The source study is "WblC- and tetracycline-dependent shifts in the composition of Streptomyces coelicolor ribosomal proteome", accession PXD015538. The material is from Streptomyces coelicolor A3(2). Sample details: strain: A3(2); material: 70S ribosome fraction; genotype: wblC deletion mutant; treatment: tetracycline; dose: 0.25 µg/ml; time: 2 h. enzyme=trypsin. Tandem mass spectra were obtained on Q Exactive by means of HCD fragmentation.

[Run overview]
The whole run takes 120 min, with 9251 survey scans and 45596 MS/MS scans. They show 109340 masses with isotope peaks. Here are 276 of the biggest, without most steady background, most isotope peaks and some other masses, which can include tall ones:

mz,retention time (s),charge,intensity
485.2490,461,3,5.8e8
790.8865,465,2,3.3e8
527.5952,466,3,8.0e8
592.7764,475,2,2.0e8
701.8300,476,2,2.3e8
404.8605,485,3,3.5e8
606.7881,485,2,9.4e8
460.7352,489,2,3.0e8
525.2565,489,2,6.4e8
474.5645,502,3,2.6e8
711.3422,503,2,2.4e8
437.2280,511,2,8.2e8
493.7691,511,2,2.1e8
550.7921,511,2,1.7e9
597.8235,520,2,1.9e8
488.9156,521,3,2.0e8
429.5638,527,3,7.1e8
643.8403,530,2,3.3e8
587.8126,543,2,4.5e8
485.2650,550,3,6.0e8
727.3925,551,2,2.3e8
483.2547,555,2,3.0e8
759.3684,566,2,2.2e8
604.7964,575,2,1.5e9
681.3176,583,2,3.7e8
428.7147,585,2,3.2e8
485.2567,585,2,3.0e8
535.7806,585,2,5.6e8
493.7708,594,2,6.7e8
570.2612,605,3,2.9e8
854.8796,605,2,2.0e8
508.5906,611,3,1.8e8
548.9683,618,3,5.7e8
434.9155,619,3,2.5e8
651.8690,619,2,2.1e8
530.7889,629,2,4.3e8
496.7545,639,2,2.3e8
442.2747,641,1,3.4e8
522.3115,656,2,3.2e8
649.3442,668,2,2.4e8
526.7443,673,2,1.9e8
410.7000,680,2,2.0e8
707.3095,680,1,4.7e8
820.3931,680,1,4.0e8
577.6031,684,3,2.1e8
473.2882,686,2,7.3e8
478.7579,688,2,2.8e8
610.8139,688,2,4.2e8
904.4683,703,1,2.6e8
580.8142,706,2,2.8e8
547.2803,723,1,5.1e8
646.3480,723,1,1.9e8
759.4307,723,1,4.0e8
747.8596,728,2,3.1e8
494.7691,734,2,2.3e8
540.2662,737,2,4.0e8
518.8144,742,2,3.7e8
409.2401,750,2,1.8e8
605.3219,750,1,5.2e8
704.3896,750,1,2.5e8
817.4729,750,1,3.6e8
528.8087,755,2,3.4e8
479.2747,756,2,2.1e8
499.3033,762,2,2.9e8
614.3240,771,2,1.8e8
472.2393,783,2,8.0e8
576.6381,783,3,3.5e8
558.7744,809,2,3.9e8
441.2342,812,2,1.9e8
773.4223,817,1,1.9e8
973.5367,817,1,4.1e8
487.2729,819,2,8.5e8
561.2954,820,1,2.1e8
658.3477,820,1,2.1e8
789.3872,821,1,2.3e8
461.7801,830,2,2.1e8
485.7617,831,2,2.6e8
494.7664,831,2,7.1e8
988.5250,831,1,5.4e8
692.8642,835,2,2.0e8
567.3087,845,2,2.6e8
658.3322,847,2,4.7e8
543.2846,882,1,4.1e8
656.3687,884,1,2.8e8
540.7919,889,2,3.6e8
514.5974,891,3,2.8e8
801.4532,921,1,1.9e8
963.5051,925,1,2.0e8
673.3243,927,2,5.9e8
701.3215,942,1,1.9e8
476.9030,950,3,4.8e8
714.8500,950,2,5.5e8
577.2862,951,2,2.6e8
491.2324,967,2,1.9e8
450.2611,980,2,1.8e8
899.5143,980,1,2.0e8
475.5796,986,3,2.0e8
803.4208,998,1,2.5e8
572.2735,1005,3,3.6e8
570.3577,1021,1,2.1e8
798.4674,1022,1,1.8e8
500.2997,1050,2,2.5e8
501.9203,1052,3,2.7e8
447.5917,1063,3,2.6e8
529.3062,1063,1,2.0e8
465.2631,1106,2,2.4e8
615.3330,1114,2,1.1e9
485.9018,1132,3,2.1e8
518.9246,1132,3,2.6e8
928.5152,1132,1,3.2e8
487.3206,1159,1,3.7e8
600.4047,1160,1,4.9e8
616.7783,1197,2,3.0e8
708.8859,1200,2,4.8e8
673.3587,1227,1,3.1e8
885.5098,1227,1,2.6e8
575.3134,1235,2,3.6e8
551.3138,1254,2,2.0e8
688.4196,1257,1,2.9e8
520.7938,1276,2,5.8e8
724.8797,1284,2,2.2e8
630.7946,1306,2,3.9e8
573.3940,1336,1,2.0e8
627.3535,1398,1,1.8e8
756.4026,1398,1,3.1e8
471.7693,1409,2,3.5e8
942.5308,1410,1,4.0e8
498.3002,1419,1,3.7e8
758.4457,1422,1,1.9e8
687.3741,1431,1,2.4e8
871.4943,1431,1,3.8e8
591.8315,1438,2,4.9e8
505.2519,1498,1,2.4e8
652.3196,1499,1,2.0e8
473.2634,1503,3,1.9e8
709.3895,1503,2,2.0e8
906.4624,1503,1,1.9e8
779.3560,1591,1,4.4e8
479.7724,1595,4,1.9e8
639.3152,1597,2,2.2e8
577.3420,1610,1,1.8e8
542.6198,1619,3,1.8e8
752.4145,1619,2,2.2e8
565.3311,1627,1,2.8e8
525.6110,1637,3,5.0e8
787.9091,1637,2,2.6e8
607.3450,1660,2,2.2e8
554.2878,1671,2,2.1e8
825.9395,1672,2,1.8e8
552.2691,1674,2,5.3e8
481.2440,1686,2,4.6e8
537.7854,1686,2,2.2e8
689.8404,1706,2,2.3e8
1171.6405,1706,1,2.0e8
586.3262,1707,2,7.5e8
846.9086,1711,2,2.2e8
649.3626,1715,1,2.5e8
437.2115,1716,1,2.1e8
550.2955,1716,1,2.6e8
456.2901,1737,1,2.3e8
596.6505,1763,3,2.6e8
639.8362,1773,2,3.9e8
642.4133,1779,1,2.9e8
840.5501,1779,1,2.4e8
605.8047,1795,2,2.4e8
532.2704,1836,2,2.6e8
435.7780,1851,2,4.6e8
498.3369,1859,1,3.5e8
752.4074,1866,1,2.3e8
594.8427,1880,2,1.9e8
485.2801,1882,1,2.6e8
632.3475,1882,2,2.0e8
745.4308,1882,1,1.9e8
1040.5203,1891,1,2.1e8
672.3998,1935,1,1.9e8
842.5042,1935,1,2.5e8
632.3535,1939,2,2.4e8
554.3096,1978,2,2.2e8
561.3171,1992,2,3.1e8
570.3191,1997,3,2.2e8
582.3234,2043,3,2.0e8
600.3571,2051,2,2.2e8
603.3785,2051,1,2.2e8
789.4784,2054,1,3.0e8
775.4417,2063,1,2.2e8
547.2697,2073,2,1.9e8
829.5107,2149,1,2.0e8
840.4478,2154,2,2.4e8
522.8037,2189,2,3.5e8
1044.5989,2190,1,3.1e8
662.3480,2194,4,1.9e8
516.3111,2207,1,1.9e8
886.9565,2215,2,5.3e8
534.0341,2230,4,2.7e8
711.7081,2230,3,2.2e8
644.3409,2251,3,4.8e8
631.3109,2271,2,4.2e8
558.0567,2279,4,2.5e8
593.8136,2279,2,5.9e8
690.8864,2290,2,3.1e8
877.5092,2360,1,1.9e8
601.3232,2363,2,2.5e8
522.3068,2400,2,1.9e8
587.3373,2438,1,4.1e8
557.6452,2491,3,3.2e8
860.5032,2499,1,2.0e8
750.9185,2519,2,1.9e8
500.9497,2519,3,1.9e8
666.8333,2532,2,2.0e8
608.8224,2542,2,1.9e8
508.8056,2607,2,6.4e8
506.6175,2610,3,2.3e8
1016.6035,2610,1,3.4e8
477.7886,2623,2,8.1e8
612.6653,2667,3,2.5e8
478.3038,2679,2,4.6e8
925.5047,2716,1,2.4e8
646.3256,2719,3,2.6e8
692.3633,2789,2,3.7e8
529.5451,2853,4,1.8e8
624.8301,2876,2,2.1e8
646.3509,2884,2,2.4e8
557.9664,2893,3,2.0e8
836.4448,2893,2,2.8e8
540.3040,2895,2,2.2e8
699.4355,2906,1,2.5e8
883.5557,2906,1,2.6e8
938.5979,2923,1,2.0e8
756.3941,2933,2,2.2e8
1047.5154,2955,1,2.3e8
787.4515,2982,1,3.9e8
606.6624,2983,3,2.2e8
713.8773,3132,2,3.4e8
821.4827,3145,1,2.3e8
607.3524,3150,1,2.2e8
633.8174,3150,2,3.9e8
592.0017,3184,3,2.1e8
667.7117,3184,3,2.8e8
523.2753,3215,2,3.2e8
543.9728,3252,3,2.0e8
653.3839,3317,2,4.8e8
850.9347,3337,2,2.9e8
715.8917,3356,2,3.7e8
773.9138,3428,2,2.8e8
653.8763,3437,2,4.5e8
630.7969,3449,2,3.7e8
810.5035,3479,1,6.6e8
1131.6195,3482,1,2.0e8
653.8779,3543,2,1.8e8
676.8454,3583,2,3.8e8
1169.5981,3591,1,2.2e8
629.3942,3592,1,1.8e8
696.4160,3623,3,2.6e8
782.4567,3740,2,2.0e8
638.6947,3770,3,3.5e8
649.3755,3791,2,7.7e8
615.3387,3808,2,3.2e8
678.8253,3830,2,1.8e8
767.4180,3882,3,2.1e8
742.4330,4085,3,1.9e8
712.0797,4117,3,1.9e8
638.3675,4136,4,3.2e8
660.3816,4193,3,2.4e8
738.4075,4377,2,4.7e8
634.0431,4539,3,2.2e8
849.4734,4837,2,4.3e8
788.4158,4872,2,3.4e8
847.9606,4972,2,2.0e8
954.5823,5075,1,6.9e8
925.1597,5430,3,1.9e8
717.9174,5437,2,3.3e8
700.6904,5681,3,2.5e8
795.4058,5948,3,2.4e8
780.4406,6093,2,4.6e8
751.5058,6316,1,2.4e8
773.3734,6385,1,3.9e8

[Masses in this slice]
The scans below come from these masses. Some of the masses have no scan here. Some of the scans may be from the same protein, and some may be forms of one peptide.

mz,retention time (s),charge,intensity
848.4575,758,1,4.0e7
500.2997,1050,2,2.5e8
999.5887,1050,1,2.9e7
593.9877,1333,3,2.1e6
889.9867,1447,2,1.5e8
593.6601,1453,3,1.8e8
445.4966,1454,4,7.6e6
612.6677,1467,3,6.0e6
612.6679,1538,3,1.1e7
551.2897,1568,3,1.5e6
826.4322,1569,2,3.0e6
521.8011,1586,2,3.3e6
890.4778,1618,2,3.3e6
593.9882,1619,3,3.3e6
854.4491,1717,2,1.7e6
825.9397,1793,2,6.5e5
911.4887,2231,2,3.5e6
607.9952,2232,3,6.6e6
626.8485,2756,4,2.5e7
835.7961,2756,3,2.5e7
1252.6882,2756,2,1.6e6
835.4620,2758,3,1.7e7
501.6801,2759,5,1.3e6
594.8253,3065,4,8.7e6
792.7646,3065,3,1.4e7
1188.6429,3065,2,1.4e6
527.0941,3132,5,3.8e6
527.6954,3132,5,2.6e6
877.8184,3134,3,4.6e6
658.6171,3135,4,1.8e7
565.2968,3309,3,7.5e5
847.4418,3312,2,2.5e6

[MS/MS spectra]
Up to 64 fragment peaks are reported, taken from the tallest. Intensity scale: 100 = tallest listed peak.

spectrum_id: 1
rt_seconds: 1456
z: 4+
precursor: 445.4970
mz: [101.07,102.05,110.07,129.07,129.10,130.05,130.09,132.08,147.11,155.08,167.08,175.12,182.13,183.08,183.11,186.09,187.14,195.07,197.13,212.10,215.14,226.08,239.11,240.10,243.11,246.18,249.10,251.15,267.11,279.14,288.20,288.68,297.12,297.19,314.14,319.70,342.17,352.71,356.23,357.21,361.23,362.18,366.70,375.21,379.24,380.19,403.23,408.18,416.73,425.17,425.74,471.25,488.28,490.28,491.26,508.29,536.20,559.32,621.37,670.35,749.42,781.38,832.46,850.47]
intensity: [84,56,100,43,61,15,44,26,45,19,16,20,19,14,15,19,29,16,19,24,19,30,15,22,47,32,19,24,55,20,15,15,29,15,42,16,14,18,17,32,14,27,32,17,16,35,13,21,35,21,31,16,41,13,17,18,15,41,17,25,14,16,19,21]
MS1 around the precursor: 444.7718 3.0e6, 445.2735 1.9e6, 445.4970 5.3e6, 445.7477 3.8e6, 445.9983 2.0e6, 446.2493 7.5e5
Interpreted peaks: y1 +K at 147.11, y2 +V at 246.18, y4 +NQ at 488.28, y5 +A at 559.32, b3 +KIH at 379.24, b5 +EI at 621.37, b6 +Q at 749.42, b6(2+) at 375.21, b7 +T at 850.47, b7(2+) at 425.74, y1-18 at 129.10, y1-17 at 130.09, y3-18 at 356.23, y3-17 at 357.21, y4-17 at 471.25, y6-17 at 670.35, b3-18 at 361.23, b4-18 at 490.28, b4-17 at 491.26, b6-17(2+) at 366.70, b7-18 at 832.46, b7-18(2+) at 416.73, internal QAN at 314.14, internal NQV at 342.17, internal IHE-18 at 362.18, internal IHE at 380.19, Q immonium at 101.07, E immonium at 102.05, H immonium at 110.07
First choice: KIHEIQTIEQANQVK (confident, 99%)
Source protein: Large ribosomal subunit protein bL9 (rplI, Q9X8U5)

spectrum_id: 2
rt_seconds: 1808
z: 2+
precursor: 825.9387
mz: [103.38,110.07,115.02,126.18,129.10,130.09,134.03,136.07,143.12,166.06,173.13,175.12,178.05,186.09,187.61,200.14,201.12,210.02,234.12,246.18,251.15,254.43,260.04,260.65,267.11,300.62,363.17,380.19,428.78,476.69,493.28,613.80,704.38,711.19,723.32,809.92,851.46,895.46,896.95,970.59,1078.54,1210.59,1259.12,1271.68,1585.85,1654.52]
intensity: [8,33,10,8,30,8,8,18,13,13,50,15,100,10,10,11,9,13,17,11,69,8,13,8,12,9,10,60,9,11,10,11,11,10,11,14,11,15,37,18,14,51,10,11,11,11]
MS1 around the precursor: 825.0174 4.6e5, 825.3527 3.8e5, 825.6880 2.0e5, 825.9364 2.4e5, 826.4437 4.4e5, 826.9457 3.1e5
Compared with scan 1, the neutral mass is about 128.10 Da lighter. The peaks in common include that scan's y2. Moved by the same mass: that scan's b3 to 251.15 (b2 here), b5 to 493.28 (b4 here).
Interpreted peaks: y2 +VK at 246.18, y11 at 1271.68, b2 +IH at 251.15, b3 +E at 380.19, b4 +I at 493.28, y1-18 at 129.10, y1-17 at 130.09, H immonium at 110.07
First choice: IHEIQTIEQANQVK (probable, 90%)
Source protein: Large ribosomal subunit protein bL9 (rplI, Q9X8U5)

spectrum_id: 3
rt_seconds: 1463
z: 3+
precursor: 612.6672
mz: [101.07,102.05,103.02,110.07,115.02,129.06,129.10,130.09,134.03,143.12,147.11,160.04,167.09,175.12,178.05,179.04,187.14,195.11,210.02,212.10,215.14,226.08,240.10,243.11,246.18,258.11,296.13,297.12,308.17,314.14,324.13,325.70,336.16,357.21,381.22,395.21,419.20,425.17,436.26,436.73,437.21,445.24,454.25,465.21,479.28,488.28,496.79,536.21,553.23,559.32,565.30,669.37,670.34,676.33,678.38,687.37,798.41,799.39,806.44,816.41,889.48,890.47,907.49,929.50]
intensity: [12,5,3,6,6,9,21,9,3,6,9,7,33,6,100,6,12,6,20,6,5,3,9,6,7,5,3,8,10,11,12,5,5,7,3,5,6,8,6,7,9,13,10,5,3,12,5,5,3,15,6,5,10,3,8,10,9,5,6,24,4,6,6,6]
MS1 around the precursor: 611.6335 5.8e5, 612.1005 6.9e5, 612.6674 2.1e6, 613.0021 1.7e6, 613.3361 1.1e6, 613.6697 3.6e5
Interpreted peaks: y1 +K at 147.11, y2 +V at 246.18, y4 +NQ at 488.28, y5 +A at 559.32, y6 +Q at 687.37, y7 +E at 816.41, y8 +I at 929.50, b3 +KIH(cam) at 436.26, b4 +E at 565.30, b5 +I at 678.38, b6 +Q at 806.44, b7 +T at 907.49, b7(2+) at 454.25, y1-18 at 129.10, y1-17 at 130.09, y3-17 at 357.21, y6-17 at 670.34, y7-18 at 798.41, y7-17 at 799.39, b6-17(2+) at 395.21, b7-18 at 889.48, b7-17 at 890.47, b7-18(2+) at 445.24, internal QAN at 314.14, internal IH(cam)E-18 at 419.20, internal IH(cam)E at 437.21, Q immonium at 101.07, E immonium at 102.05, H immonium at 110.07
First choice: KIH(cam)EIQTIEQANQVK (possible, 45%); else (cam)-KIHEIQTIEQANQVK (unlikely, 25%); else K(cam)IHEIQTIEQANQVK (unlikely, 5%)
Source protein: Large ribosomal subunit protein bL9 (rplI, Q9X8U5), if the peptide is right

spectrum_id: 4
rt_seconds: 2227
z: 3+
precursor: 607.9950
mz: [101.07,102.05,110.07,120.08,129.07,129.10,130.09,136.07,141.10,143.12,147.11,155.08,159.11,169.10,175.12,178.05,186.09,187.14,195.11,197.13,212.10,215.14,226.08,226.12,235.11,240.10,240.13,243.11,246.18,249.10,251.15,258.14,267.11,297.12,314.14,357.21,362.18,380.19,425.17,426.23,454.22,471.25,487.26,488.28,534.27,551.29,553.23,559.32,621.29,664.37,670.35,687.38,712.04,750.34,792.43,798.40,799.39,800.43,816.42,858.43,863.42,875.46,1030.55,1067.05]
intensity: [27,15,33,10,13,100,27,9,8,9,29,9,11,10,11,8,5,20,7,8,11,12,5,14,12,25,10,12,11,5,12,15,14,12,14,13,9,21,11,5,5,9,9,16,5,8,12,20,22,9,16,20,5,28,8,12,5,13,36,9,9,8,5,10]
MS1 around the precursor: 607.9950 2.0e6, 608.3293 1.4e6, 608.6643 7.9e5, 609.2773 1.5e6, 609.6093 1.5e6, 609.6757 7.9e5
Relative to scan 1, the neutral mass is about 43.00 Da heavier. Recurring here: scan 1's y1, y2, y4 and y5. Shifted by that mass: scan 1's b5 to 664.37, b6 to 792.43.
Interpreted peaks: y1 +K at 147.11, y2 +V at 246.18, y4 +NQ at 488.28, y5 +A at 559.32, y6 +Q at 687.38, y7 +E at 816.42, y9 +TI at 1030.55, b4 at 551.29, b5 +I at 664.37, b6 +Q at 792.43, y1-18 at 129.10, y1-17 at 130.09, y3-17 at 357.21, y4-17 at 471.25, y6-17 at 670.35, y7-18 at 798.40, y7-17 at 799.39, b4-17 at 534.27, b7-18 at 875.46, internal QAN at 314.14, internal IHE-18 at 362.18, internal IHE at 380.19, Q immonium at 101.07, E immonium at 102.05, H immonium at 110.07
First choice: (carb)-KIHEIQTIEQANQVK (possible, 55%); else K(carb)IHEIQTIEQANQVK (unlikely, 30%)
Source protein: Large ribosomal subunit protein bL9 (rplI, Q9X8U5)

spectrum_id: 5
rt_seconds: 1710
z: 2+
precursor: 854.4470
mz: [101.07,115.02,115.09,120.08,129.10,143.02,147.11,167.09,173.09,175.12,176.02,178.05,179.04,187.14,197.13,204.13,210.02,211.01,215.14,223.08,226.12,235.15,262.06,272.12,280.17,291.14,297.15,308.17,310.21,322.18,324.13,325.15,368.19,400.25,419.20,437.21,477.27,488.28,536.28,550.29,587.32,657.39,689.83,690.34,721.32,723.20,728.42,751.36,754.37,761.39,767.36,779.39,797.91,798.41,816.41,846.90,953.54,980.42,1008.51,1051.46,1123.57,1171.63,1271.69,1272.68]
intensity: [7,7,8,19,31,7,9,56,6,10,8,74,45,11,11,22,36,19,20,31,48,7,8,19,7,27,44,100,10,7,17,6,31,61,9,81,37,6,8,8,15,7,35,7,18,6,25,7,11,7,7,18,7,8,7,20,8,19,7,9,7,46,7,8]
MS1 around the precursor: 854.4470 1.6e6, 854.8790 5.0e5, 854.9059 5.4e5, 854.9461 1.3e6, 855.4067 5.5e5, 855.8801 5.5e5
Against scan 2, this peptide measures about 57.02 Da heavier. Shared peaks include scan 2's y11. Moved by the same mass: scan 2's b2 to 308.17, b3 to 437.21, b4 to 550.29.
Interpreted peaks: y1 +K at 147.11, y4 +NQV at 488.28, y7 +EQA at 816.41, y11 at 1271.69, y13(2+) +H(cam)E at 797.91, b2 +IH(cam) at 308.17, b3 +E at 437.21, b4 +I at 550.29, b6 +QT at 779.39, y1-18 at 129.10, y7-18 at 798.41, b3-18 at 419.20, b6-18 at 761.39, a2 at 280.17, Q immonium at 101.07
First choice: IH(cam)EIQTIEQANQVK (likely, 70%)
Source protein: Large ribosomal subunit protein bL9 (rplI, Q9X8U5), if the peptide is right

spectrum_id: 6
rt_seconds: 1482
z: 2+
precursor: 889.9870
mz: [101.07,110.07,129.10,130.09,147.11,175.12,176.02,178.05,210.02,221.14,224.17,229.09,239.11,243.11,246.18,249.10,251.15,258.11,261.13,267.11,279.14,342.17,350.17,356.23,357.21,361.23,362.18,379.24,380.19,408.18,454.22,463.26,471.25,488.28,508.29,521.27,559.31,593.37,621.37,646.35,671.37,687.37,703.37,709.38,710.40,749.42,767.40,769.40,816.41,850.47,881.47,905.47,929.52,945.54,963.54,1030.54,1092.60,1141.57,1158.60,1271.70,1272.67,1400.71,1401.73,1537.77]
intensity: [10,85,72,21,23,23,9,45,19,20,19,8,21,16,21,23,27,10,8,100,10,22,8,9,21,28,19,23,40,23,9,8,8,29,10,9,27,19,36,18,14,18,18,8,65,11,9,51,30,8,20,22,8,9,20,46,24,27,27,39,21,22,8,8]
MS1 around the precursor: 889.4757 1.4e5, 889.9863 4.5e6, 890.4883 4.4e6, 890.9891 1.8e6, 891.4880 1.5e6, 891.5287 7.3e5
The same neutral mass as scan 1, at another charge and at about the same time. Recurring here: scan 1's b3, b5, b6, b7, y1, y2, y4 and y5.
Interpreted peaks: y1 +K at 147.11, y2 +V at 246.18, y4 +NQ at 488.28, y5 +A at 559.31, y6 +Q at 687.37, y7 +E at 816.41, y8 +I at 929.52, y9 +T at 1030.54, y10 +Q at 1158.60, y11 +I at 1271.70, y12 +E at 1400.71, y13 +H at 1537.77, y13(2+) at 769.40, b3 +KIH at 379.24, b4 +E at 508.29, b5 +I at 621.37, b6 +Q at 749.42, b7 +T at 850.47, b8 +I at 963.54, b9 +E at 1092.60, b11(2+) +QA at 646.35, b12(2+) +N at 703.37, b13(2+) +Q at 767.40, y1-18 at 129.10, y1-17 at 130.09, y3-18 at 356.23, y3-17 at 357.21, y4-17 at 471.25, y10-17 at 1141.57, b2-18 at 224.17, b3-18 at 361.23, b8-18 at 945.54, a5 at 593.37, precursor-17(2+) at 881.47, internal HE-28 at 239.11, internal NQ at 243.11, internal HE-18 at 249.10, internal IH at 251.15, internal EQ at 258.11, internal HE at 267.11, internal NQV at 342.17, internal IHE-18 at 362.18, internal IHE at 380.19, Q immonium at 101.07, H immonium at 110.07
First choice: KIHEIQTIEQANQVK (confident, 99%)
Source protein: Large ribosomal subunit protein bL9 (rplI, Q9X8U5)

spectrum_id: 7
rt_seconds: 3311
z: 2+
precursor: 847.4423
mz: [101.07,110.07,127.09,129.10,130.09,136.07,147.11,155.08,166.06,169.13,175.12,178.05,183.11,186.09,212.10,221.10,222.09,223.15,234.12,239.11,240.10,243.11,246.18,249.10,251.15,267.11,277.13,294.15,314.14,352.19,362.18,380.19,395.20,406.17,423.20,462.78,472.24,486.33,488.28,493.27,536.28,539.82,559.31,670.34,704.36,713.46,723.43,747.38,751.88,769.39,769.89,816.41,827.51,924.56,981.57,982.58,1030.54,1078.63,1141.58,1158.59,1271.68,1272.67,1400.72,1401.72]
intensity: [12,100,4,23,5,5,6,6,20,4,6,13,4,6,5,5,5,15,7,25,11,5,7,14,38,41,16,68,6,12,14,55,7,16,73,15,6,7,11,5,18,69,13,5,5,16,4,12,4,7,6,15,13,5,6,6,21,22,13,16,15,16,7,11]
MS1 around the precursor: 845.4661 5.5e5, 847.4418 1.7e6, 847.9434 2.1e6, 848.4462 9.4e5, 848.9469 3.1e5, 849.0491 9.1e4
Against scan 2, the neutral mass is about 43.01 Da heavier. The peaks in common include that scan's y2 and y11. Shifted by that mass: that scan's b2 to 294.15, b3 to 423.20, b4 to 536.28.
Interpreted peaks: y1 +K at 147.11, y2 +V at 246.18, y4 +NQ at 488.28, y5 +A at 559.31, y7 +EQ at 816.41, y9 +TI at 1030.54, y10 +Q at 1158.59, y11 +I at 1271.68, y12 +E at 1400.72, y13(2+) +H at 769.39, b2 +(carb)-IH at 294.15, b3 +E at 423.20, b4 +I at 536.28, y1-17 at 130.09, y6-17 at 670.34, y10-17 at 1141.58, b6-18 at 747.38, a1 at 129.10, a3 at 395.20, internal AN at 186.09, internal HE-28 at 239.11, internal NQ at 243.11, internal HE-18 at 249.10, internal HE at 267.11, internal QAN at 314.14, internal HEI-18 at 362.18, internal HEI at 380.19, internal EIQT at 472.24, Q immonium at 101.07, H immonium at 110.07, y11 M+1 at 1272.67, y12 M+1 at 1401.72
First choice: (carb)-IHEIQTIEQANQVK (probable, 90%)
Source protein: Large ribosomal subunit protein bL9 (rplI, Q9X8U5)

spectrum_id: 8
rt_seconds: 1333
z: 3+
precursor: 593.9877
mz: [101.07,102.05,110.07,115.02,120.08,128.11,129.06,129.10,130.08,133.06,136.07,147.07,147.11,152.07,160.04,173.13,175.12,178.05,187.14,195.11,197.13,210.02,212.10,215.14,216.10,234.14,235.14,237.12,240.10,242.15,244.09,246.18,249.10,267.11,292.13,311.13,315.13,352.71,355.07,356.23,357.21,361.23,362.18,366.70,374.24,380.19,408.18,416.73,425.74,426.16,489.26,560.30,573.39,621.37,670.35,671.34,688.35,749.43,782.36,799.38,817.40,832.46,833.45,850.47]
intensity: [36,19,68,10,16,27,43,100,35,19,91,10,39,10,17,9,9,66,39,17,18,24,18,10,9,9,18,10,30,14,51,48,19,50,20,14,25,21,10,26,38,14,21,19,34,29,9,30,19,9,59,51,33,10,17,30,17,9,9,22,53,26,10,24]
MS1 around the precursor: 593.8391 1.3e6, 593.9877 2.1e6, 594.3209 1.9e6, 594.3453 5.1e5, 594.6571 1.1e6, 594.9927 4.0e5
Relative to scan 6, the neutral mass is about 0.98 Da heavier. Shared peaks include scan 6's b5, b6, b7, y1 and y2. Moved by the same mass: that scan's y4 to 489.26, y5 to 560.30, y6 to 688.35, y7 to 817.40.
Interpreted peaks: y1 +K at 147.11, y2 +V at 246.18, y3 +Q at 374.24, y4 +N(deam) at 489.26, y5 +A at 560.30, y6 +Q at 688.35, y7 +E at 817.40, b5 at 621.37, b6 +Q at 749.43, b7 +T at 850.47, b7(2+) at 425.74, y1-18 at 129.10, y1-17 at 130.08, y3-18 at 356.23, y3-17 at 357.21, y7-18 at 799.38, b3-18 at 361.23, b6-17(2+) at 366.70, b7-18 at 832.46, b7-17 at 833.45, b7-18(2+) at 416.73, internal QAN(deam) at 315.13, internal IHE-18 at 362.18, internal IHE at 380.19, Q immonium at 101.07, E immonium at 102.05, H immonium at 110.07
First choice: KIHEIQTIEQAN(deam)QVK (confident, 98%)
Source protein: Large ribosomal subunit protein bL9 (rplI, Q9X8U5)

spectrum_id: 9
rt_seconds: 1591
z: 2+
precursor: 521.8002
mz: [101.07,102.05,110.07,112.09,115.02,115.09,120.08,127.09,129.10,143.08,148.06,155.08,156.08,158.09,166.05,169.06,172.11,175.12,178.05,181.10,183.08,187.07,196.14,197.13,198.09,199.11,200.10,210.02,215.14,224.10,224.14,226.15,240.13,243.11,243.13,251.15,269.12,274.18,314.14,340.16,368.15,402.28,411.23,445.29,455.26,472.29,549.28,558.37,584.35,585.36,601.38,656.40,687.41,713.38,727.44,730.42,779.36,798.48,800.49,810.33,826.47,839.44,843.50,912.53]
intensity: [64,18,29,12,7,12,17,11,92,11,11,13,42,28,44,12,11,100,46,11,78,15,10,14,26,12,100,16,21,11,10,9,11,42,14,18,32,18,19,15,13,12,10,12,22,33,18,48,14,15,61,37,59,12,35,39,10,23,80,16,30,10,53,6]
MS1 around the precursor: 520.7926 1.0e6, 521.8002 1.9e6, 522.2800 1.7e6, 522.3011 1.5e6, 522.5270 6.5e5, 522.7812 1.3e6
Interpreted peaks: y1 +R at 175.12, y2 +V at 274.18, y3 +K(carb) at 445.29, y5 +GV at 601.38, y6 +E at 730.42, y7 +L at 843.50, b2 +AQ at 200.10, y1-17 at 158.09, y5-17 at 584.35, y6-17 at 713.38, y7-17 at 826.47, b2-17 at 183.08, a2 at 172.11, Q immonium at 101.07, E immonium at 102.05, R-17 immonium at 112.09
First choice: AQLEGVK(carb)VR (likely, 65%); else (carb)-AQLEGVKVR (unlikely, 10%)
Source protein: Large ribosomal subunit protein bL9 (rplI, Q9X8U5), if the peptide is right

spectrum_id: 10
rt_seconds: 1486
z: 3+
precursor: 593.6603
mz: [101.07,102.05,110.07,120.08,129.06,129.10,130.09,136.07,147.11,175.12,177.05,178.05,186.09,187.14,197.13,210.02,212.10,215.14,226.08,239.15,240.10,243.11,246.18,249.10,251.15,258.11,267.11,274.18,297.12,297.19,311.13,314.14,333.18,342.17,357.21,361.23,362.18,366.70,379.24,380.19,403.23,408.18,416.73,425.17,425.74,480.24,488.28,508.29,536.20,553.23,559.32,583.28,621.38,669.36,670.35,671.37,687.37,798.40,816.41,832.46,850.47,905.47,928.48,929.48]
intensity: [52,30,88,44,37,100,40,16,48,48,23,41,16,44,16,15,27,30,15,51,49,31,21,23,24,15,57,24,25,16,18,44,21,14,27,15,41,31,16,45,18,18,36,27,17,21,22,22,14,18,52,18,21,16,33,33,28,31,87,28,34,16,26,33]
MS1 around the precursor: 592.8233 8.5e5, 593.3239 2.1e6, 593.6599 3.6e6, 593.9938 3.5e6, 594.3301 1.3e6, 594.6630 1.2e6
The same neutral mass as scan 1, in a different charge state and at about the same time. Recurring here: scan 1's b3, b5, b7, b7(2+), y1, y2, y4 and y5.
Interpreted peaks: y1 +K at 147.11, y2 +V at 246.18, y4 +NQ at 488.28, y5 +A at 559.32, y6 +Q at 687.37, y7 +E at 816.41, y8 +I at 929.48, b3 +KIH at 379.24, b4 +E at 508.29, b5 +I at 621.38, b7 +QT at 850.47, b7(2+) at 425.74, y1-18 at 129.10, y1-17 at 130.09, y3-17 at 357.21, y6-17 at 670.35, y7-18 at 798.40, b3-18 at 361.23, b6-17(2+) at 366.70, b7-18 at 832.46, b7-18(2+) at 416.73, internal QAN at 314.14, internal NQV at 342.17, internal IHE-18 at 362.18, internal IHE at 380.19, Q immonium at 101.07, E immonium at 102.05, H immonium at 110.07
First choice: KIHEIQTIEQANQVK (confident, 99%)
Source protein: Large ribosomal subunit protein bL9 (rplI, Q9X8U5)

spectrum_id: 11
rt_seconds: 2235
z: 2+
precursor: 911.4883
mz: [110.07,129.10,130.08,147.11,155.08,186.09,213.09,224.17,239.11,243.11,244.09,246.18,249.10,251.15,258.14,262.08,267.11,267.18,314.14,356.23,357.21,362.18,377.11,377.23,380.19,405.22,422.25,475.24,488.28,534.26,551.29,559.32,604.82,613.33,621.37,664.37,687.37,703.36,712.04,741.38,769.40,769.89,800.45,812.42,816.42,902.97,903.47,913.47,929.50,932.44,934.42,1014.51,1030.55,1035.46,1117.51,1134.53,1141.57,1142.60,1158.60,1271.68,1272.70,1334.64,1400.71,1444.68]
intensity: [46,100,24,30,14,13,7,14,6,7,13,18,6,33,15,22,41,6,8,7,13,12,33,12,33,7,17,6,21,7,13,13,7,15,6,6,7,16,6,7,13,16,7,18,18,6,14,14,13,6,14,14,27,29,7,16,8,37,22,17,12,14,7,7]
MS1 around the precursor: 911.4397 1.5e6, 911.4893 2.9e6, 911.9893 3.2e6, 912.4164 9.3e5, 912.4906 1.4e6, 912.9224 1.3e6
Against scan 6, the neutral mass is about 43.00 Da heavier. The peaks in common include scan 6's y5, y6, y7, y9, y10, y11, y12 and y13(2+). Shifted by that mass: that scan's b3 to 422.25, b4 to 551.29, b5 to 664.37.
Interpreted peaks: y1 +K at 147.11, y2 +V at 246.18, y4 +NQ at 488.28, y5 +A at 559.32, y6 +Q at 687.37, y7 +E at 816.42, y8 +I at 929.50, y9 +T at 1030.55, y10 +Q at 1158.60, y11 +I at 1271.68, y12 +E at 1400.71, y13(2+) +H at 769.40, b3 +(carb)-KIH at 422.25, b4 +E at 551.29, b5 +I at 664.37, y1-18 at 129.10, y1-17 at 130.08, y3-18 at 356.23, y3-17 at 357.21, y10-17 at 1141.57, b2-18 at 267.18, b3-17 at 405.22, b4-17 at 534.26, precursor-17(2+) at 902.97, internal QAN at 314.14, internal IHE-18 at 362.18, internal IHE at 380.19, H immonium at 110.07, y13(2+) M+1 at 769.89
First choice: (carb)-KIHEIQTIEQANQVK (likely, 80%); else K(carb)IHEIQTIEQANQVK (unlikely, 5%)
Source protein: Large ribosomal subunit protein bL9 (rplI, Q9X8U5)

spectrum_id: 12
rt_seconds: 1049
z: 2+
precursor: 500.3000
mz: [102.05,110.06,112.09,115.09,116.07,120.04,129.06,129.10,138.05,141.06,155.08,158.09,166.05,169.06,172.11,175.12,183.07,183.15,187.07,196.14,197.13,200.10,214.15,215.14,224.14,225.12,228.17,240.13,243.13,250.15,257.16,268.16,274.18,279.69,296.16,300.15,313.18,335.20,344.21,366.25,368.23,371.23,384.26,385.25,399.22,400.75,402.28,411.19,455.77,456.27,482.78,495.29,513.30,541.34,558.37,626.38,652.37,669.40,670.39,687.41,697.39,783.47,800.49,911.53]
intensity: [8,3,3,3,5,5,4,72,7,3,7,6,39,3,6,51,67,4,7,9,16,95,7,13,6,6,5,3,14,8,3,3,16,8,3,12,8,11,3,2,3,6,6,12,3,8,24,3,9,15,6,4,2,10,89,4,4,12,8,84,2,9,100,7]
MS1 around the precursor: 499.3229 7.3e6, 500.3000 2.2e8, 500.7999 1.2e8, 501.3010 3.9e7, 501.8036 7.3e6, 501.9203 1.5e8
Interpreted peaks: y1 +R at 175.12, y2 +V at 274.18, y3 +K at 402.28, y5 +GV at 558.37, y5(2+) at 279.69, y6 +E at 687.41, y6(2+) at 344.21, y7 +L at 800.49, y7(2+) at 400.75, b2 +AQ at 200.10, b3 +L at 313.18, y1-17 at 158.09, y2-17 at 257.16, y3-17 at 385.25, y5-17 at 541.34, y6-18 at 669.40, y6-18(2+) at 335.20, y7-17 at 783.47, y8-17 at 911.53, y8-18(2+) at 455.77, y8-17(2+) at 456.27, b2-17 at 183.07, b3-17 at 296.16, a2 at 172.11, internal EG-18 at 169.06, internal EG at 187.07, internal LE-28 at 215.14, internal LE-18 at 225.12, internal VK at 228.17, internal LE at 243.13, internal LEG at 300.15, internal GVKV at 384.26, internal LEGV at 399.22, E immonium at 102.05, R-17 immonium at 112.09
First choice: AQLEGVKVR (confident, 99%)
Source protein: Large ribosomal subunit protein bL9 (rplI, Q9X8U5)

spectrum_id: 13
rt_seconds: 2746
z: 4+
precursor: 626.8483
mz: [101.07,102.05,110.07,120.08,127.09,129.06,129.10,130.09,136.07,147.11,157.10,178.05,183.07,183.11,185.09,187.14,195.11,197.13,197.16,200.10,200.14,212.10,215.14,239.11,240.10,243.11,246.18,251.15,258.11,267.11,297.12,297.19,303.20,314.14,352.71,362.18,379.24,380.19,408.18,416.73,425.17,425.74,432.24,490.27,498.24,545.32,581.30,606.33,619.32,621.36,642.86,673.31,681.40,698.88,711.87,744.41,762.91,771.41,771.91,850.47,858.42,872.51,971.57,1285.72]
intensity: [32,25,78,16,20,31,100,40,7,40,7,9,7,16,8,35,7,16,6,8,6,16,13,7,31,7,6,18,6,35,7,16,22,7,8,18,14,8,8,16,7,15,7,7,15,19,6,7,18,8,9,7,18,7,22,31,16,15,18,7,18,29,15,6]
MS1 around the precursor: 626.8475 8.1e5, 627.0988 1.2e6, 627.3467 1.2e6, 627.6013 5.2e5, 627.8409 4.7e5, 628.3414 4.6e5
Against scan 6, the neutral mass is about 725.40 Da heavier. Recurring here: that scan's b3, b5, b7, y1 and y2.
Interpreted peaks: y1 +K at 147.11, y2 +V at 246.18, y3 +G at 303.20, y4 +E at 432.24, y5 +L at 545.32, y7 +AQ at 744.41, y8 +K at 872.51, y9 +V at 971.57, y12(2+) +ANQ at 642.86, y14(2+) +EQ at 771.41, b3 +KIH at 379.24, b3(3+) at 127.09, b5 +EI at 621.36, b7 +QT at 850.47, b7(2+) at 425.74, y1-18 at 129.10, y1-17 at 130.09, b4-18 at 490.27, b7-18(2+) at 416.73, internal QAN at 314.14, internal IHE-18 at 362.18, internal IHE at 380.19, Q immonium at 101.07, E immonium at 102.05, H immonium at 110.07, y14(2+) M+1 at 771.91
First choice: KIHEIQTIEQANQVKAQLEGVK (confident, 99%)
Source protein: Large ribosomal subunit protein bL9 (rplI, Q9X8U5)

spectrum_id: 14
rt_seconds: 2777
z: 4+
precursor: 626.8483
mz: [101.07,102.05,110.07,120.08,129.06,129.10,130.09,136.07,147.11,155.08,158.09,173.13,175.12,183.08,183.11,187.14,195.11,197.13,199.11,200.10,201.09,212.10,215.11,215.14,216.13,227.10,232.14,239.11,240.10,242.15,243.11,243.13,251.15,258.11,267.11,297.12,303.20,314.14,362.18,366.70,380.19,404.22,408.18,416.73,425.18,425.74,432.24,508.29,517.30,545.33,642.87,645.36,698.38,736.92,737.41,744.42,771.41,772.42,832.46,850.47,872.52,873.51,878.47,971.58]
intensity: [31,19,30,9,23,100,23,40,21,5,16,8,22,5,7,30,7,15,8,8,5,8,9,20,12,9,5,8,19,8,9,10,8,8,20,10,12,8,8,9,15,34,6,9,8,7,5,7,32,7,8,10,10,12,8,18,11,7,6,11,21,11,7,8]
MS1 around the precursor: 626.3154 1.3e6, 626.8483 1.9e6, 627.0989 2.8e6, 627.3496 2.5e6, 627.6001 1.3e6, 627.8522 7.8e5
The same precursor as scan 13. Shared peaks include that scan's y3, y4, y5, y7, y8, y9, y12(2+) and y14(2+).
Interpreted peaks: y1 +K at 147.11, y3 +GV at 303.20, y4 +E at 432.24, y5 +L at 545.33, y7 +AQ at 744.42, y8 +K at 872.52, y9 +V at 971.58, y12(2+) +ANQ at 642.87, y14(2+) +EQ at 771.41, y16(2+) +TI at 878.47, b4 at 508.29, b7 +IQT at 850.47, b7(2+) at 425.74, y1-18 at 129.10, y1-17 at 130.09, y13-17(2+) at 698.38, b6-17(2+) at 366.70, b7-18 at 832.46, b7-18(2+) at 416.73, internal QAN at 314.14, internal IHE-18 at 362.18, internal IHE at 380.19, Q immonium at 101.07, E immonium at 102.05, H immonium at 110.07
First choice: KIHEIQTIEQANQVKAQLEGVK (confident, 99%)
Source protein: Large ribosomal subunit protein bL9 (rplI, Q9X8U5)

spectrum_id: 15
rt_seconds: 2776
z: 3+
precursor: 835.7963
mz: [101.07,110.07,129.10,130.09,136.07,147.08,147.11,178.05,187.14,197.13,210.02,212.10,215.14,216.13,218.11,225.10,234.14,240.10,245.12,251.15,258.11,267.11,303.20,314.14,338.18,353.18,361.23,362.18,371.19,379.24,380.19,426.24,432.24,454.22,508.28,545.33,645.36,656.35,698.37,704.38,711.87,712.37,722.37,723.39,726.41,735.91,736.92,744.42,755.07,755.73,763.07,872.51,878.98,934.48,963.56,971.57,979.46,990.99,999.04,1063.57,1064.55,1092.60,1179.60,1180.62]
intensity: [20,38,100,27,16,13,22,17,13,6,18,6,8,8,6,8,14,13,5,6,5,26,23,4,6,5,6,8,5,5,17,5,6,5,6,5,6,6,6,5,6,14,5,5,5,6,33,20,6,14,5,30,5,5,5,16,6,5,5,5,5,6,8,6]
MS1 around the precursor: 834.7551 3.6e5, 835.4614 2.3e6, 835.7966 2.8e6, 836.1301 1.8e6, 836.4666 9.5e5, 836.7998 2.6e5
Interpreted peaks: y1 +K at 147.11, y3 +GV at 303.20, y4 +E at 432.24, y5 +L at 545.33, y7 +AQ at 744.42, y8 +K at 872.51, y9 +V at 971.57, y18(2+) at 999.04, y19(2+) +E at 1063.57, y20(3+) +H at 755.07, b3 +KIH at 379.24, b4 +E at 508.28, b8 at 963.56, b9 +E at 1092.60, y1-18 at 129.10, y1-17 at 130.09, y6-17 at 656.35, y7-18 at 726.41, y13-17(2+) at 698.37, b3-18 at 361.23, internal QAN at 314.14, internal EIQ-18 at 353.18, internal IHE-18 at 362.18, internal EIQ at 371.19, internal IHE at 380.19, Q immonium at 101.07, H immonium at 110.07
First choice: KIHEIQTIEQANQVKAQLEGVK selected as M+1 (confident, 99%)
Source protein: Large ribosomal subunit protein bL9 (rplI, Q9X8U5)

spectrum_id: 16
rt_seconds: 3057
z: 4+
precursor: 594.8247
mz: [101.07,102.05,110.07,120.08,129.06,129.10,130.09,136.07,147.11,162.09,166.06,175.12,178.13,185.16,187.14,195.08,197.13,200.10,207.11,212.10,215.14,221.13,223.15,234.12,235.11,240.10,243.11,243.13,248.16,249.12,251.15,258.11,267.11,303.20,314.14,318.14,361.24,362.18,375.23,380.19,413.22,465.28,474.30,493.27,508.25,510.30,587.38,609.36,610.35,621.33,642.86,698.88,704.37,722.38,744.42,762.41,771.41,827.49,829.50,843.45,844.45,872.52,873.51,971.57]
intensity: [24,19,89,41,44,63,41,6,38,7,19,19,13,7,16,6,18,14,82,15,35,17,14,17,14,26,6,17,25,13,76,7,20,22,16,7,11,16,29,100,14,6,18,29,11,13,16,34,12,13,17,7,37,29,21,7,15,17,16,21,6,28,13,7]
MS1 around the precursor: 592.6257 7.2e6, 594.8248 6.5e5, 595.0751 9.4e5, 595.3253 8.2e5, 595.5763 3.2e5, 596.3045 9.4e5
Against scan 13, the neutral mass is about 128.09 Da lighter. Recurring here: that scan's y1, y3, y7, y8, y9, y12(2+) and y14(2+). Shifted by that mass: that scan's b3 to 251.15 (b2 here), b5 to 493.27 (b4 here), b7 to 722.38 (b6 here).
Interpreted peaks: y1 +K at 147.11, y3 +GV at 303.20, y7 at 744.42, y8 +K at 872.52, y9 +V at 971.57, y12(2+) +ANQ at 642.86, y14(2+) +EQ at 771.41, b2 +IH at 251.15, b3 +E at 380.19, b4 +I at 493.27, b5 +Q at 621.33, b6 +T at 722.38, y1-18 at 129.10, y1-17 at 130.09, y14-18(2+) at 762.41, b3-18 at 362.18, b6-18 at 704.37, a2 at 223.15, a4 at 465.28, internal TI-28 at 187.14, internal TI-18 at 197.13, internal QA at 200.10, internal TI at 215.14, internal EQ-18 at 240.10, internal NQ at 243.11, internal EI at 243.13, internal EQ at 258.11, internal HE at 267.11, internal QAN at 314.14, internal HEIQ at 508.25, Q immonium at 101.07, E immonium at 102.05, H immonium at 110.07
First choice: IHEIQTIEQANQVKAQLEGVK (confident, 99%)
Source protein: Large ribosomal subunit protein bL9 (rplI, Q9X8U5)

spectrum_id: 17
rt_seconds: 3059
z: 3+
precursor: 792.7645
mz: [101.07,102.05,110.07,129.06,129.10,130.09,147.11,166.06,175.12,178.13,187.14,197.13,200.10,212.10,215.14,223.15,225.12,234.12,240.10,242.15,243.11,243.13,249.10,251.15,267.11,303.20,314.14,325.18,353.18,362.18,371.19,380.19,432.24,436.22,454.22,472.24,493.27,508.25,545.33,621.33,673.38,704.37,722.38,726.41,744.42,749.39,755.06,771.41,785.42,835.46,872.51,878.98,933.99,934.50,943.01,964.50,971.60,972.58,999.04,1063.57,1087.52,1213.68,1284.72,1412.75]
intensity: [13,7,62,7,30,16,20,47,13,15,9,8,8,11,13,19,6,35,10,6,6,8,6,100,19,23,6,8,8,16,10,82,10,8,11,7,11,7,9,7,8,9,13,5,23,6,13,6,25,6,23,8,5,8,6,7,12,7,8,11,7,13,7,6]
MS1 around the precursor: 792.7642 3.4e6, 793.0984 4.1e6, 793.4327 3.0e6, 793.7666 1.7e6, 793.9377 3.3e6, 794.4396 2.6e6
The same neutral mass as scan 16, in a different charge state and at about the same time. Recurring here: that scan's b4, b5, b6, y1, y3, y7, y8 and y14(2+).
Interpreted peaks: y1 +K at 147.11, y3 +GV at 303.20, y4 +E at 432.24, y5 +L at 545.33, y6 +Q at 673.38, y7 +A at 744.42, y8 +K at 872.51, y11 +NQV at 1213.68, y12 +A at 1284.72, y14(2+) +EQ at 771.41, y18(2+) at 999.04, y19(2+) +E at 1063.57, y20(3+) +H at 755.06, b2 +IH at 251.15, b3 +E at 380.19, b4 +I at 493.27, b5 +Q at 621.33, b6 +T at 722.38, b7 +I at 835.46, b8 +E at 964.50, y1-18 at 129.10, y1-17 at 130.09, y7-18 at 726.41, y17-17(2+) at 933.99, b3-18 at 362.18, b6-18 at 704.37, b6-17(2+) at 353.18, a2 at 223.15, internal TI-28 at 187.14, internal TI-18 at 197.13, internal QA at 200.10, internal TI at 215.14, internal EI-18 at 225.12, internal IQ at 242.15, internal NQ at 243.11, internal EI at 243.13, internal HE-18 at 249.10, internal HE at 267.11, internal QAN at 314.14, internal EIQ at 371.19, internal EIQT at 472.24, internal HEIQ at 508.25, Q immonium at 101.07, E immonium at 102.05, H immonium at 110.07, y17-17(2+) M+1 at 934.50
First choice: IHEIQTIEQANQVKAQLEGVK (confident, 99%)
Source protein: Large ribosomal subunit protein bL9 (rplI, Q9X8U5)

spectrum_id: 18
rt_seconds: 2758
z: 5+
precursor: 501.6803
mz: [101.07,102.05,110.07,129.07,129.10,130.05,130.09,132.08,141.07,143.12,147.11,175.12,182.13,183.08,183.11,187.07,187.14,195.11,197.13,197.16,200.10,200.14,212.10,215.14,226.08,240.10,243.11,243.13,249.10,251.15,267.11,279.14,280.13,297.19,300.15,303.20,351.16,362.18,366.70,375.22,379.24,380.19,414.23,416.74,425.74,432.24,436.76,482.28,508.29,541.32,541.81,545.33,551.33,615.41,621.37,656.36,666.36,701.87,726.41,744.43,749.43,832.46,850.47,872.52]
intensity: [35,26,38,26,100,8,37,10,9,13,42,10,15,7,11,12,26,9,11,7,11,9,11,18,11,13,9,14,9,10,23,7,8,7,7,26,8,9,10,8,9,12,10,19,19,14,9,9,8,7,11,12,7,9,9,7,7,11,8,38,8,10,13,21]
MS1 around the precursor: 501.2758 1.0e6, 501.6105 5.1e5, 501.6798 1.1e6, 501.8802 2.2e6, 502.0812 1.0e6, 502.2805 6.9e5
Same neutral mass as scan 13, at another charge and at about the same time. Shared peaks include that scan's b7, b7(2+), y1, y3, y4, y5, y7 and y8.
Interpreted peaks: y1 +K at 147.11, y3 +GV at 303.20, y4 +E at 432.24, y5 +L at 545.33, y7 +AQ at 744.43, y8 +K at 872.52, y8(2+) at 436.76, y18(3+) at 666.36, b3 +KIH at 379.24, b4 +E at 508.29, b5 +I at 621.37, b6 +Q at 749.43, b6(2+) at 375.22, b7 +T at 850.47, b7(2+) at 425.74, b8(2+) +I at 482.28, y1-18 at 129.10, y1-17 at 130.09, y4-18 at 414.23, y6-17 at 656.36, y7-18 at 726.41, y10-18(2+) at 541.32, y10-17(2+) at 541.81, b6-17(2+) at 366.70, b7-18 at 832.46, b7-18(2+) at 416.74, internal EG at 187.07, internal TI-28 at 187.14, internal TI-18 at 197.13, internal QA at 200.10, internal KA at 200.14, internal TI at 215.14, internal NQ at 243.11, internal EI at 243.13, internal HE-18 at 249.10, internal IH at 251.15, internal HE at 267.11, internal LEG at 300.15, internal IHE-18 at 362.18, internal IHE at 380.19, Q immonium at 101.07, E immonium at 102.05, H immonium at 110.07
First choice: KIHEIQTIEQANQVKAQLEGVK (confident, 99%)
Source protein: Large ribosomal subunit protein bL9 (rplI, Q9X8U5)

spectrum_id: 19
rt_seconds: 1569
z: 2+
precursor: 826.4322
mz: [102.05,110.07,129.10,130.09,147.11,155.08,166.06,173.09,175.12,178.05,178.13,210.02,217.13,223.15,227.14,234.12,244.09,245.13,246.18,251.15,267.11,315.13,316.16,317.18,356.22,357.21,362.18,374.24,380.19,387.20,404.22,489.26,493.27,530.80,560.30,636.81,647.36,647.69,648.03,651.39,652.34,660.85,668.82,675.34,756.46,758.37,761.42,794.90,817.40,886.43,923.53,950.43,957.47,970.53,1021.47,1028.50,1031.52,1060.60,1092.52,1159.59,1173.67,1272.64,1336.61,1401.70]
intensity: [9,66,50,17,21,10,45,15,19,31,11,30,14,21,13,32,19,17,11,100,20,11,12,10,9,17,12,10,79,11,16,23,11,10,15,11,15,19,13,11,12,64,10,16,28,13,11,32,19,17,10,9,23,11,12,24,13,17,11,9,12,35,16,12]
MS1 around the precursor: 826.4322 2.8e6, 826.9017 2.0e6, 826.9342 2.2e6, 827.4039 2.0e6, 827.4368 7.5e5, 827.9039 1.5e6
Compared with scan 2, the neutral mass is about 0.99 Da heavier. The peaks in common include that scan's b2, b3, b4 and y2.
Interpreted peaks: y1 +K at 147.11, y2 +V at 246.18, y3 +Q at 374.24, y4 +N(deam) at 489.26, y5 +A at 560.30, y7 +EQ at 817.40, y9 +TI at 1031.52, y10 +Q at 1159.59, y12 +EI at 1401.70, b2 +IH at 251.15, b3 +E at 380.19, b4 +I at 493.27, y1-18 at 129.10, y1-17 at 130.09, y3-18 at 356.22, y3-17 at 357.21, b3-18 at 362.18, a2 at 223.15, internal QAN(deam) at 315.13, E immonium at 102.05, H immonium at 110.07
First choice: IHEIQTIEQAN(deam)QVK (confident, 99%)
Source protein: Large ribosomal subunit protein bL9 (rplI, Q9X8U5)

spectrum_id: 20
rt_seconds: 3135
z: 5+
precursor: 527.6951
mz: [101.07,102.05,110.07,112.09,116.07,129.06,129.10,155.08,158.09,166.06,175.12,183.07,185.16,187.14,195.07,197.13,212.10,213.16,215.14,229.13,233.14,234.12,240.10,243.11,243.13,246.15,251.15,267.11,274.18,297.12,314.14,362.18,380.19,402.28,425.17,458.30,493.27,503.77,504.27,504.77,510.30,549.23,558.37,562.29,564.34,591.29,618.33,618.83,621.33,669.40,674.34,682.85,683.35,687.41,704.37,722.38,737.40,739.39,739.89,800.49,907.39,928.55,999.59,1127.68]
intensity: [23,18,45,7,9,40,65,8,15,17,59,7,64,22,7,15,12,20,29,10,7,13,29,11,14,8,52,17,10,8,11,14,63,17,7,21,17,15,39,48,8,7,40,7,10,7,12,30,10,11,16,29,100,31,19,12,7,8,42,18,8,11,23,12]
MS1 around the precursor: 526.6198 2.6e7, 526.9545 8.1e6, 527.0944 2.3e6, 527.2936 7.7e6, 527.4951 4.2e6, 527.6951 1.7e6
Interpreted peaks: y1 +R at 175.12, y2 +V at 274.18, y3 +K at 402.28, y5 +GV at 558.37, y6 +E at 687.41, y7 +L at 800.49, y8 +Q at 928.55, y9 +A at 999.59, y10 +K at 1127.68, y10(2+) at 564.34, b2 +IH at 251.15, b3 +E at 380.19, b4 +I at 493.27, b5 +Q at 621.33, b6 +T at 722.38, y1-17 at 158.09, y6-18 at 669.40, b3-18 at 362.18, b6-18 at 704.37, internal QAN at 314.14, Q immonium at 101.07, E immonium at 102.05, H immonium at 110.07, R-17 immonium at 112.09
First choice: IHEIQTIEQANQVKAQLEGVKVR selected as M+3 (probable, 85%); else IHEIQTIEQAN(deam)QVKAQLEGVKVR selected as M+2 (unlikely, 5%)
Source protein: Large ribosomal subunit protein bL9 (rplI, Q9X8U5)

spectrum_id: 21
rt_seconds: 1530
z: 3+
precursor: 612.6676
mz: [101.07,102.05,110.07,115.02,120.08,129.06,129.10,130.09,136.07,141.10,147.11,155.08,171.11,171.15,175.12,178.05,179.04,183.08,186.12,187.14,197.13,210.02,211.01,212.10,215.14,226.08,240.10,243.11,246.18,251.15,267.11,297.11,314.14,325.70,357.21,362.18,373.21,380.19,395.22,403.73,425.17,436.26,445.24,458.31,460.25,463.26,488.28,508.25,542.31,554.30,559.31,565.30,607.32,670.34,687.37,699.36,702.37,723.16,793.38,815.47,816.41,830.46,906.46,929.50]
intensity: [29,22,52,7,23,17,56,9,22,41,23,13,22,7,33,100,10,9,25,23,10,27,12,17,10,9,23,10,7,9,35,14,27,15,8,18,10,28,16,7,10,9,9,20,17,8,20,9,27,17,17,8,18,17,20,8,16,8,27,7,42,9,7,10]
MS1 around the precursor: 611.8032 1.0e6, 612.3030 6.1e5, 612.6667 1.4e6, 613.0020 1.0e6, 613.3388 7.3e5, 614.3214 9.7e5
Interpreted peaks: y1 +K at 147.11, y2 +V at 246.18, y4 +NQ at 488.28, y5 +A at 559.31, y6 +Q at 687.37, y7 +E at 816.41, y8 +I at 929.50, b1 +(cam)-K at 186.12, b3 +IH at 436.26, b4 +E at 565.30, b6(2+) +IQ at 403.73, y1-18 at 129.10, y1-17 at 130.09, y3-17 at 357.21, y6-17 at 670.34, b2-18(2+) at 141.10, b6-17(2+) at 395.22, b7-18(2+) at 445.24, internal QAN at 314.14, internal IHE-18 at 362.18, internal IHE at 380.19, internal HEIQ at 508.25, Q immonium at 101.07, E immonium at 102.05, H immonium at 110.07
First choice: (cam)-KIHEIQTIEQANQVK (unlikely, 35%); else K(cam)IHEIQTIEQANQVK (unlikely, 25%); else KIH(cam)EIQTIEQANQVK (unlikely, 10%)
Source protein: Large ribosomal subunit protein bL9 (rplI, Q9X8U5), if the peptide is right

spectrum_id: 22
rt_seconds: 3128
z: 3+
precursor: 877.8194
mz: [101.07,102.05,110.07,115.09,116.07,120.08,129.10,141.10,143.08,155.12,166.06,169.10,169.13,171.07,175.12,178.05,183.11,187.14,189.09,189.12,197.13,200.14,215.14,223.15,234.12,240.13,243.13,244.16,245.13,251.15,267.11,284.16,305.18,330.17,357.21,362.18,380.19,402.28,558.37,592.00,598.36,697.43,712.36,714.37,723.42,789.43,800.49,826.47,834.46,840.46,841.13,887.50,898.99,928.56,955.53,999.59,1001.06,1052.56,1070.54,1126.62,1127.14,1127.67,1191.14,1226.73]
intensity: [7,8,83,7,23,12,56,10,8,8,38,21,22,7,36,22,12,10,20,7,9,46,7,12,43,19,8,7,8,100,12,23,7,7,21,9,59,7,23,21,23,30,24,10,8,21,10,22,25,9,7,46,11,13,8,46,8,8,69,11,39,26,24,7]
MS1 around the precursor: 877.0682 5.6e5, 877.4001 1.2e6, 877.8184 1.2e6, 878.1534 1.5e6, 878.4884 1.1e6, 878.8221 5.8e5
Compared with scan 17, this peptide measures about 255.16 Da heavier. Shared peaks include that scan's b2 and b3. Moved by the same mass: scan 17's y1 to 402.28 (y3 here), y3 to 558.37 (y5 here), y5 to 800.49 (y7 here), y6 to 928.56 (y8 here), y7 to 999.59 (y9 here).
Interpreted peaks: y1 +R at 175.12, y3 +KV at 402.28, y5 +GV at 558.37, y7 +LE at 800.49, y8 +Q at 928.56, y9 +A at 999.59, y10 +K at 1127.67, y11 +V at 1226.73, y15(2+) at 834.46, y16(2+) +E at 898.99, y17(2+) +I at 955.53, y20(2+) +IQT at 1126.62, y21(2+) +E at 1191.14, b2 +IH at 251.15, b3 +E at 380.19, b3-18 at 362.18, a2 at 223.15, Q immonium at 101.07, E immonium at 102.05, H immonium at 110.07
First choice: IHEIQTIEQANQVKAQLEGVKVR (confident, 99%)
Source protein: Large ribosomal subunit protein bL9 (rplI, Q9X8U5)

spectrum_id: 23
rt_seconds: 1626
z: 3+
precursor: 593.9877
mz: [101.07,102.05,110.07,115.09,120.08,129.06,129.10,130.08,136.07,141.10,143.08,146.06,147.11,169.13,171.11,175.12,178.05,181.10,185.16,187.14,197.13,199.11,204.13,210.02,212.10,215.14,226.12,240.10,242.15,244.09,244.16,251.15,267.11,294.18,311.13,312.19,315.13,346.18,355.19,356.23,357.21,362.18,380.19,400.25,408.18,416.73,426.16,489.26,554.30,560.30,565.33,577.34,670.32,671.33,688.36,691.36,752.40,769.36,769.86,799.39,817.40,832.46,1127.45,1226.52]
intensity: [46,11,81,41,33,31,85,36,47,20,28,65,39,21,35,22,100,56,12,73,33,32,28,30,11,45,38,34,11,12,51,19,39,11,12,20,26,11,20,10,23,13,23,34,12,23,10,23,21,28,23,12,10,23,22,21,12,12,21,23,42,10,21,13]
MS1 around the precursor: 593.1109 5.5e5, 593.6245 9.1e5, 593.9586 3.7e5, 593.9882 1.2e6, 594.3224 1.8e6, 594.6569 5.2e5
The same precursor as scan 8, but 5 min later. Recurring here: that scan's y1, y4, y5, y6 and y7.
Interpreted peaks: y1 +K at 147.11, y4 +N(deam)QV at 489.26, y5 +A at 560.30, y6 +Q at 688.36, y7 +E at 817.40, y1-18 at 129.10, y1-17 at 130.08, y3-18 at 356.23, y3-17 at 357.21, y6-17 at 671.33, y7-18 at 799.39, b7-18 at 832.46, b7-18(2+) at 416.73, internal QAN(deam) at 315.13, internal IHE-18 at 362.18, internal IHE at 380.19, Q immonium at 101.07, E immonium at 102.05, H immonium at 110.07
First choice: KIHEIQTIEQAN(deam)QVK (probable, 85%)
Source protein: Large ribosomal subunit protein bL9 (rplI, Q9X8U5)

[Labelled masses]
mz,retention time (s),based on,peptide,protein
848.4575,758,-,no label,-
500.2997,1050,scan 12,AQLEGVKVR,rplI
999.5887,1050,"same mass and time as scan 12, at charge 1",AQLEGVKVR,rplI
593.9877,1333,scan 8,KIHEIQTIEQAN(deam)QVK,rplI
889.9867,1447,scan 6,KIHEIQTIEQANQVK,rplI
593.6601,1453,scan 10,KIHEIQTIEQANQVK,rplI
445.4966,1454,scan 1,KIHEIQTIEQANQVK,rplI
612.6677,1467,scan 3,KIH(cam)EIQTIEQANQVK (only a guess),"rplI, if the peptide is right"
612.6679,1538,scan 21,(cam)-KIHEIQTIEQANQVK (only a guess),"rplI, if the peptide is right"
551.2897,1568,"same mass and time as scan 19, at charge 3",IHEIQTIEQAN(deam)QVK,rplI
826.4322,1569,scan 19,IHEIQTIEQAN(deam)QVK,rplI
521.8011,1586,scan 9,AQLEGVK(carb)VR (uncertain),"rplI, if the peptide is right"
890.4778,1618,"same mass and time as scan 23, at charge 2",KIHEIQTIEQAN(deam)QVK,rplI
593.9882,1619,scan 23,KIHEIQTIEQAN(deam)QVK,rplI
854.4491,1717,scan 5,IH(cam)EIQTIEQANQVK (uncertain),"rplI, if the peptide is right"
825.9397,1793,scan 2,IHEIQTIEQANQVK,rplI
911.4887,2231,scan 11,(carb)-KIHEIQTIEQANQVK (site uncertain),rplI
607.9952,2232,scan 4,(carb)-KIHEIQTIEQANQVK (site uncertain),rplI
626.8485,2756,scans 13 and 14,KIHEIQTIEQANQVKAQLEGVK,rplI
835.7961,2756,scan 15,KIHEIQTIEQANQVKAQLEGVK selected as M+1,rplI
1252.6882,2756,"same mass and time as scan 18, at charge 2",KIHEIQTIEQANQVKAQLEGVK,rplI
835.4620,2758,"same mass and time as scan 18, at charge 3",KIHEIQTIEQANQVKAQLEGVK,rplI
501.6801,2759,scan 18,KIHEIQTIEQANQVKAQLEGVK,rplI
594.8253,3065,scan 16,IHEIQTIEQANQVKAQLEGVK,rplI
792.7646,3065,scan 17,IHEIQTIEQANQVKAQLEGVK,rplI
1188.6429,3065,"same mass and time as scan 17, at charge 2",IHEIQTIEQANQVKAQLEGVK,rplI
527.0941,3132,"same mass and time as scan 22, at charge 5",IHEIQTIEQANQVKAQLEGVKVR,rplI
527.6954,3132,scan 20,IHEIQTIEQANQVKAQLEGVKVR selected as M+3,rplI
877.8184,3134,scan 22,IHEIQTIEQANQVKAQLEGVKVR,rplI
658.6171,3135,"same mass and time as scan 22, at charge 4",IHEIQTIEQANQVKAQLEGVKVR,rplI
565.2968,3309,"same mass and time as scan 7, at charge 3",(carb)-IHEIQTIEQANQVK,rplI
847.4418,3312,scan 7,(carb)-IHEIQTIEQANQVK,rplI

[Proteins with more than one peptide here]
- Scans 1, 2, 4, 6, 7, 8, 10, 11, 12, 13, 14, 15, 16, 17, 18, 19, 20, 22 and 23: 6 peptides of Large ribosomal subunit protein bL9 (rplI, Q9X8U5). These scans cover residues 55-78 of its 148 residues. Scans 3, 5, 9 and 21 may belong here too.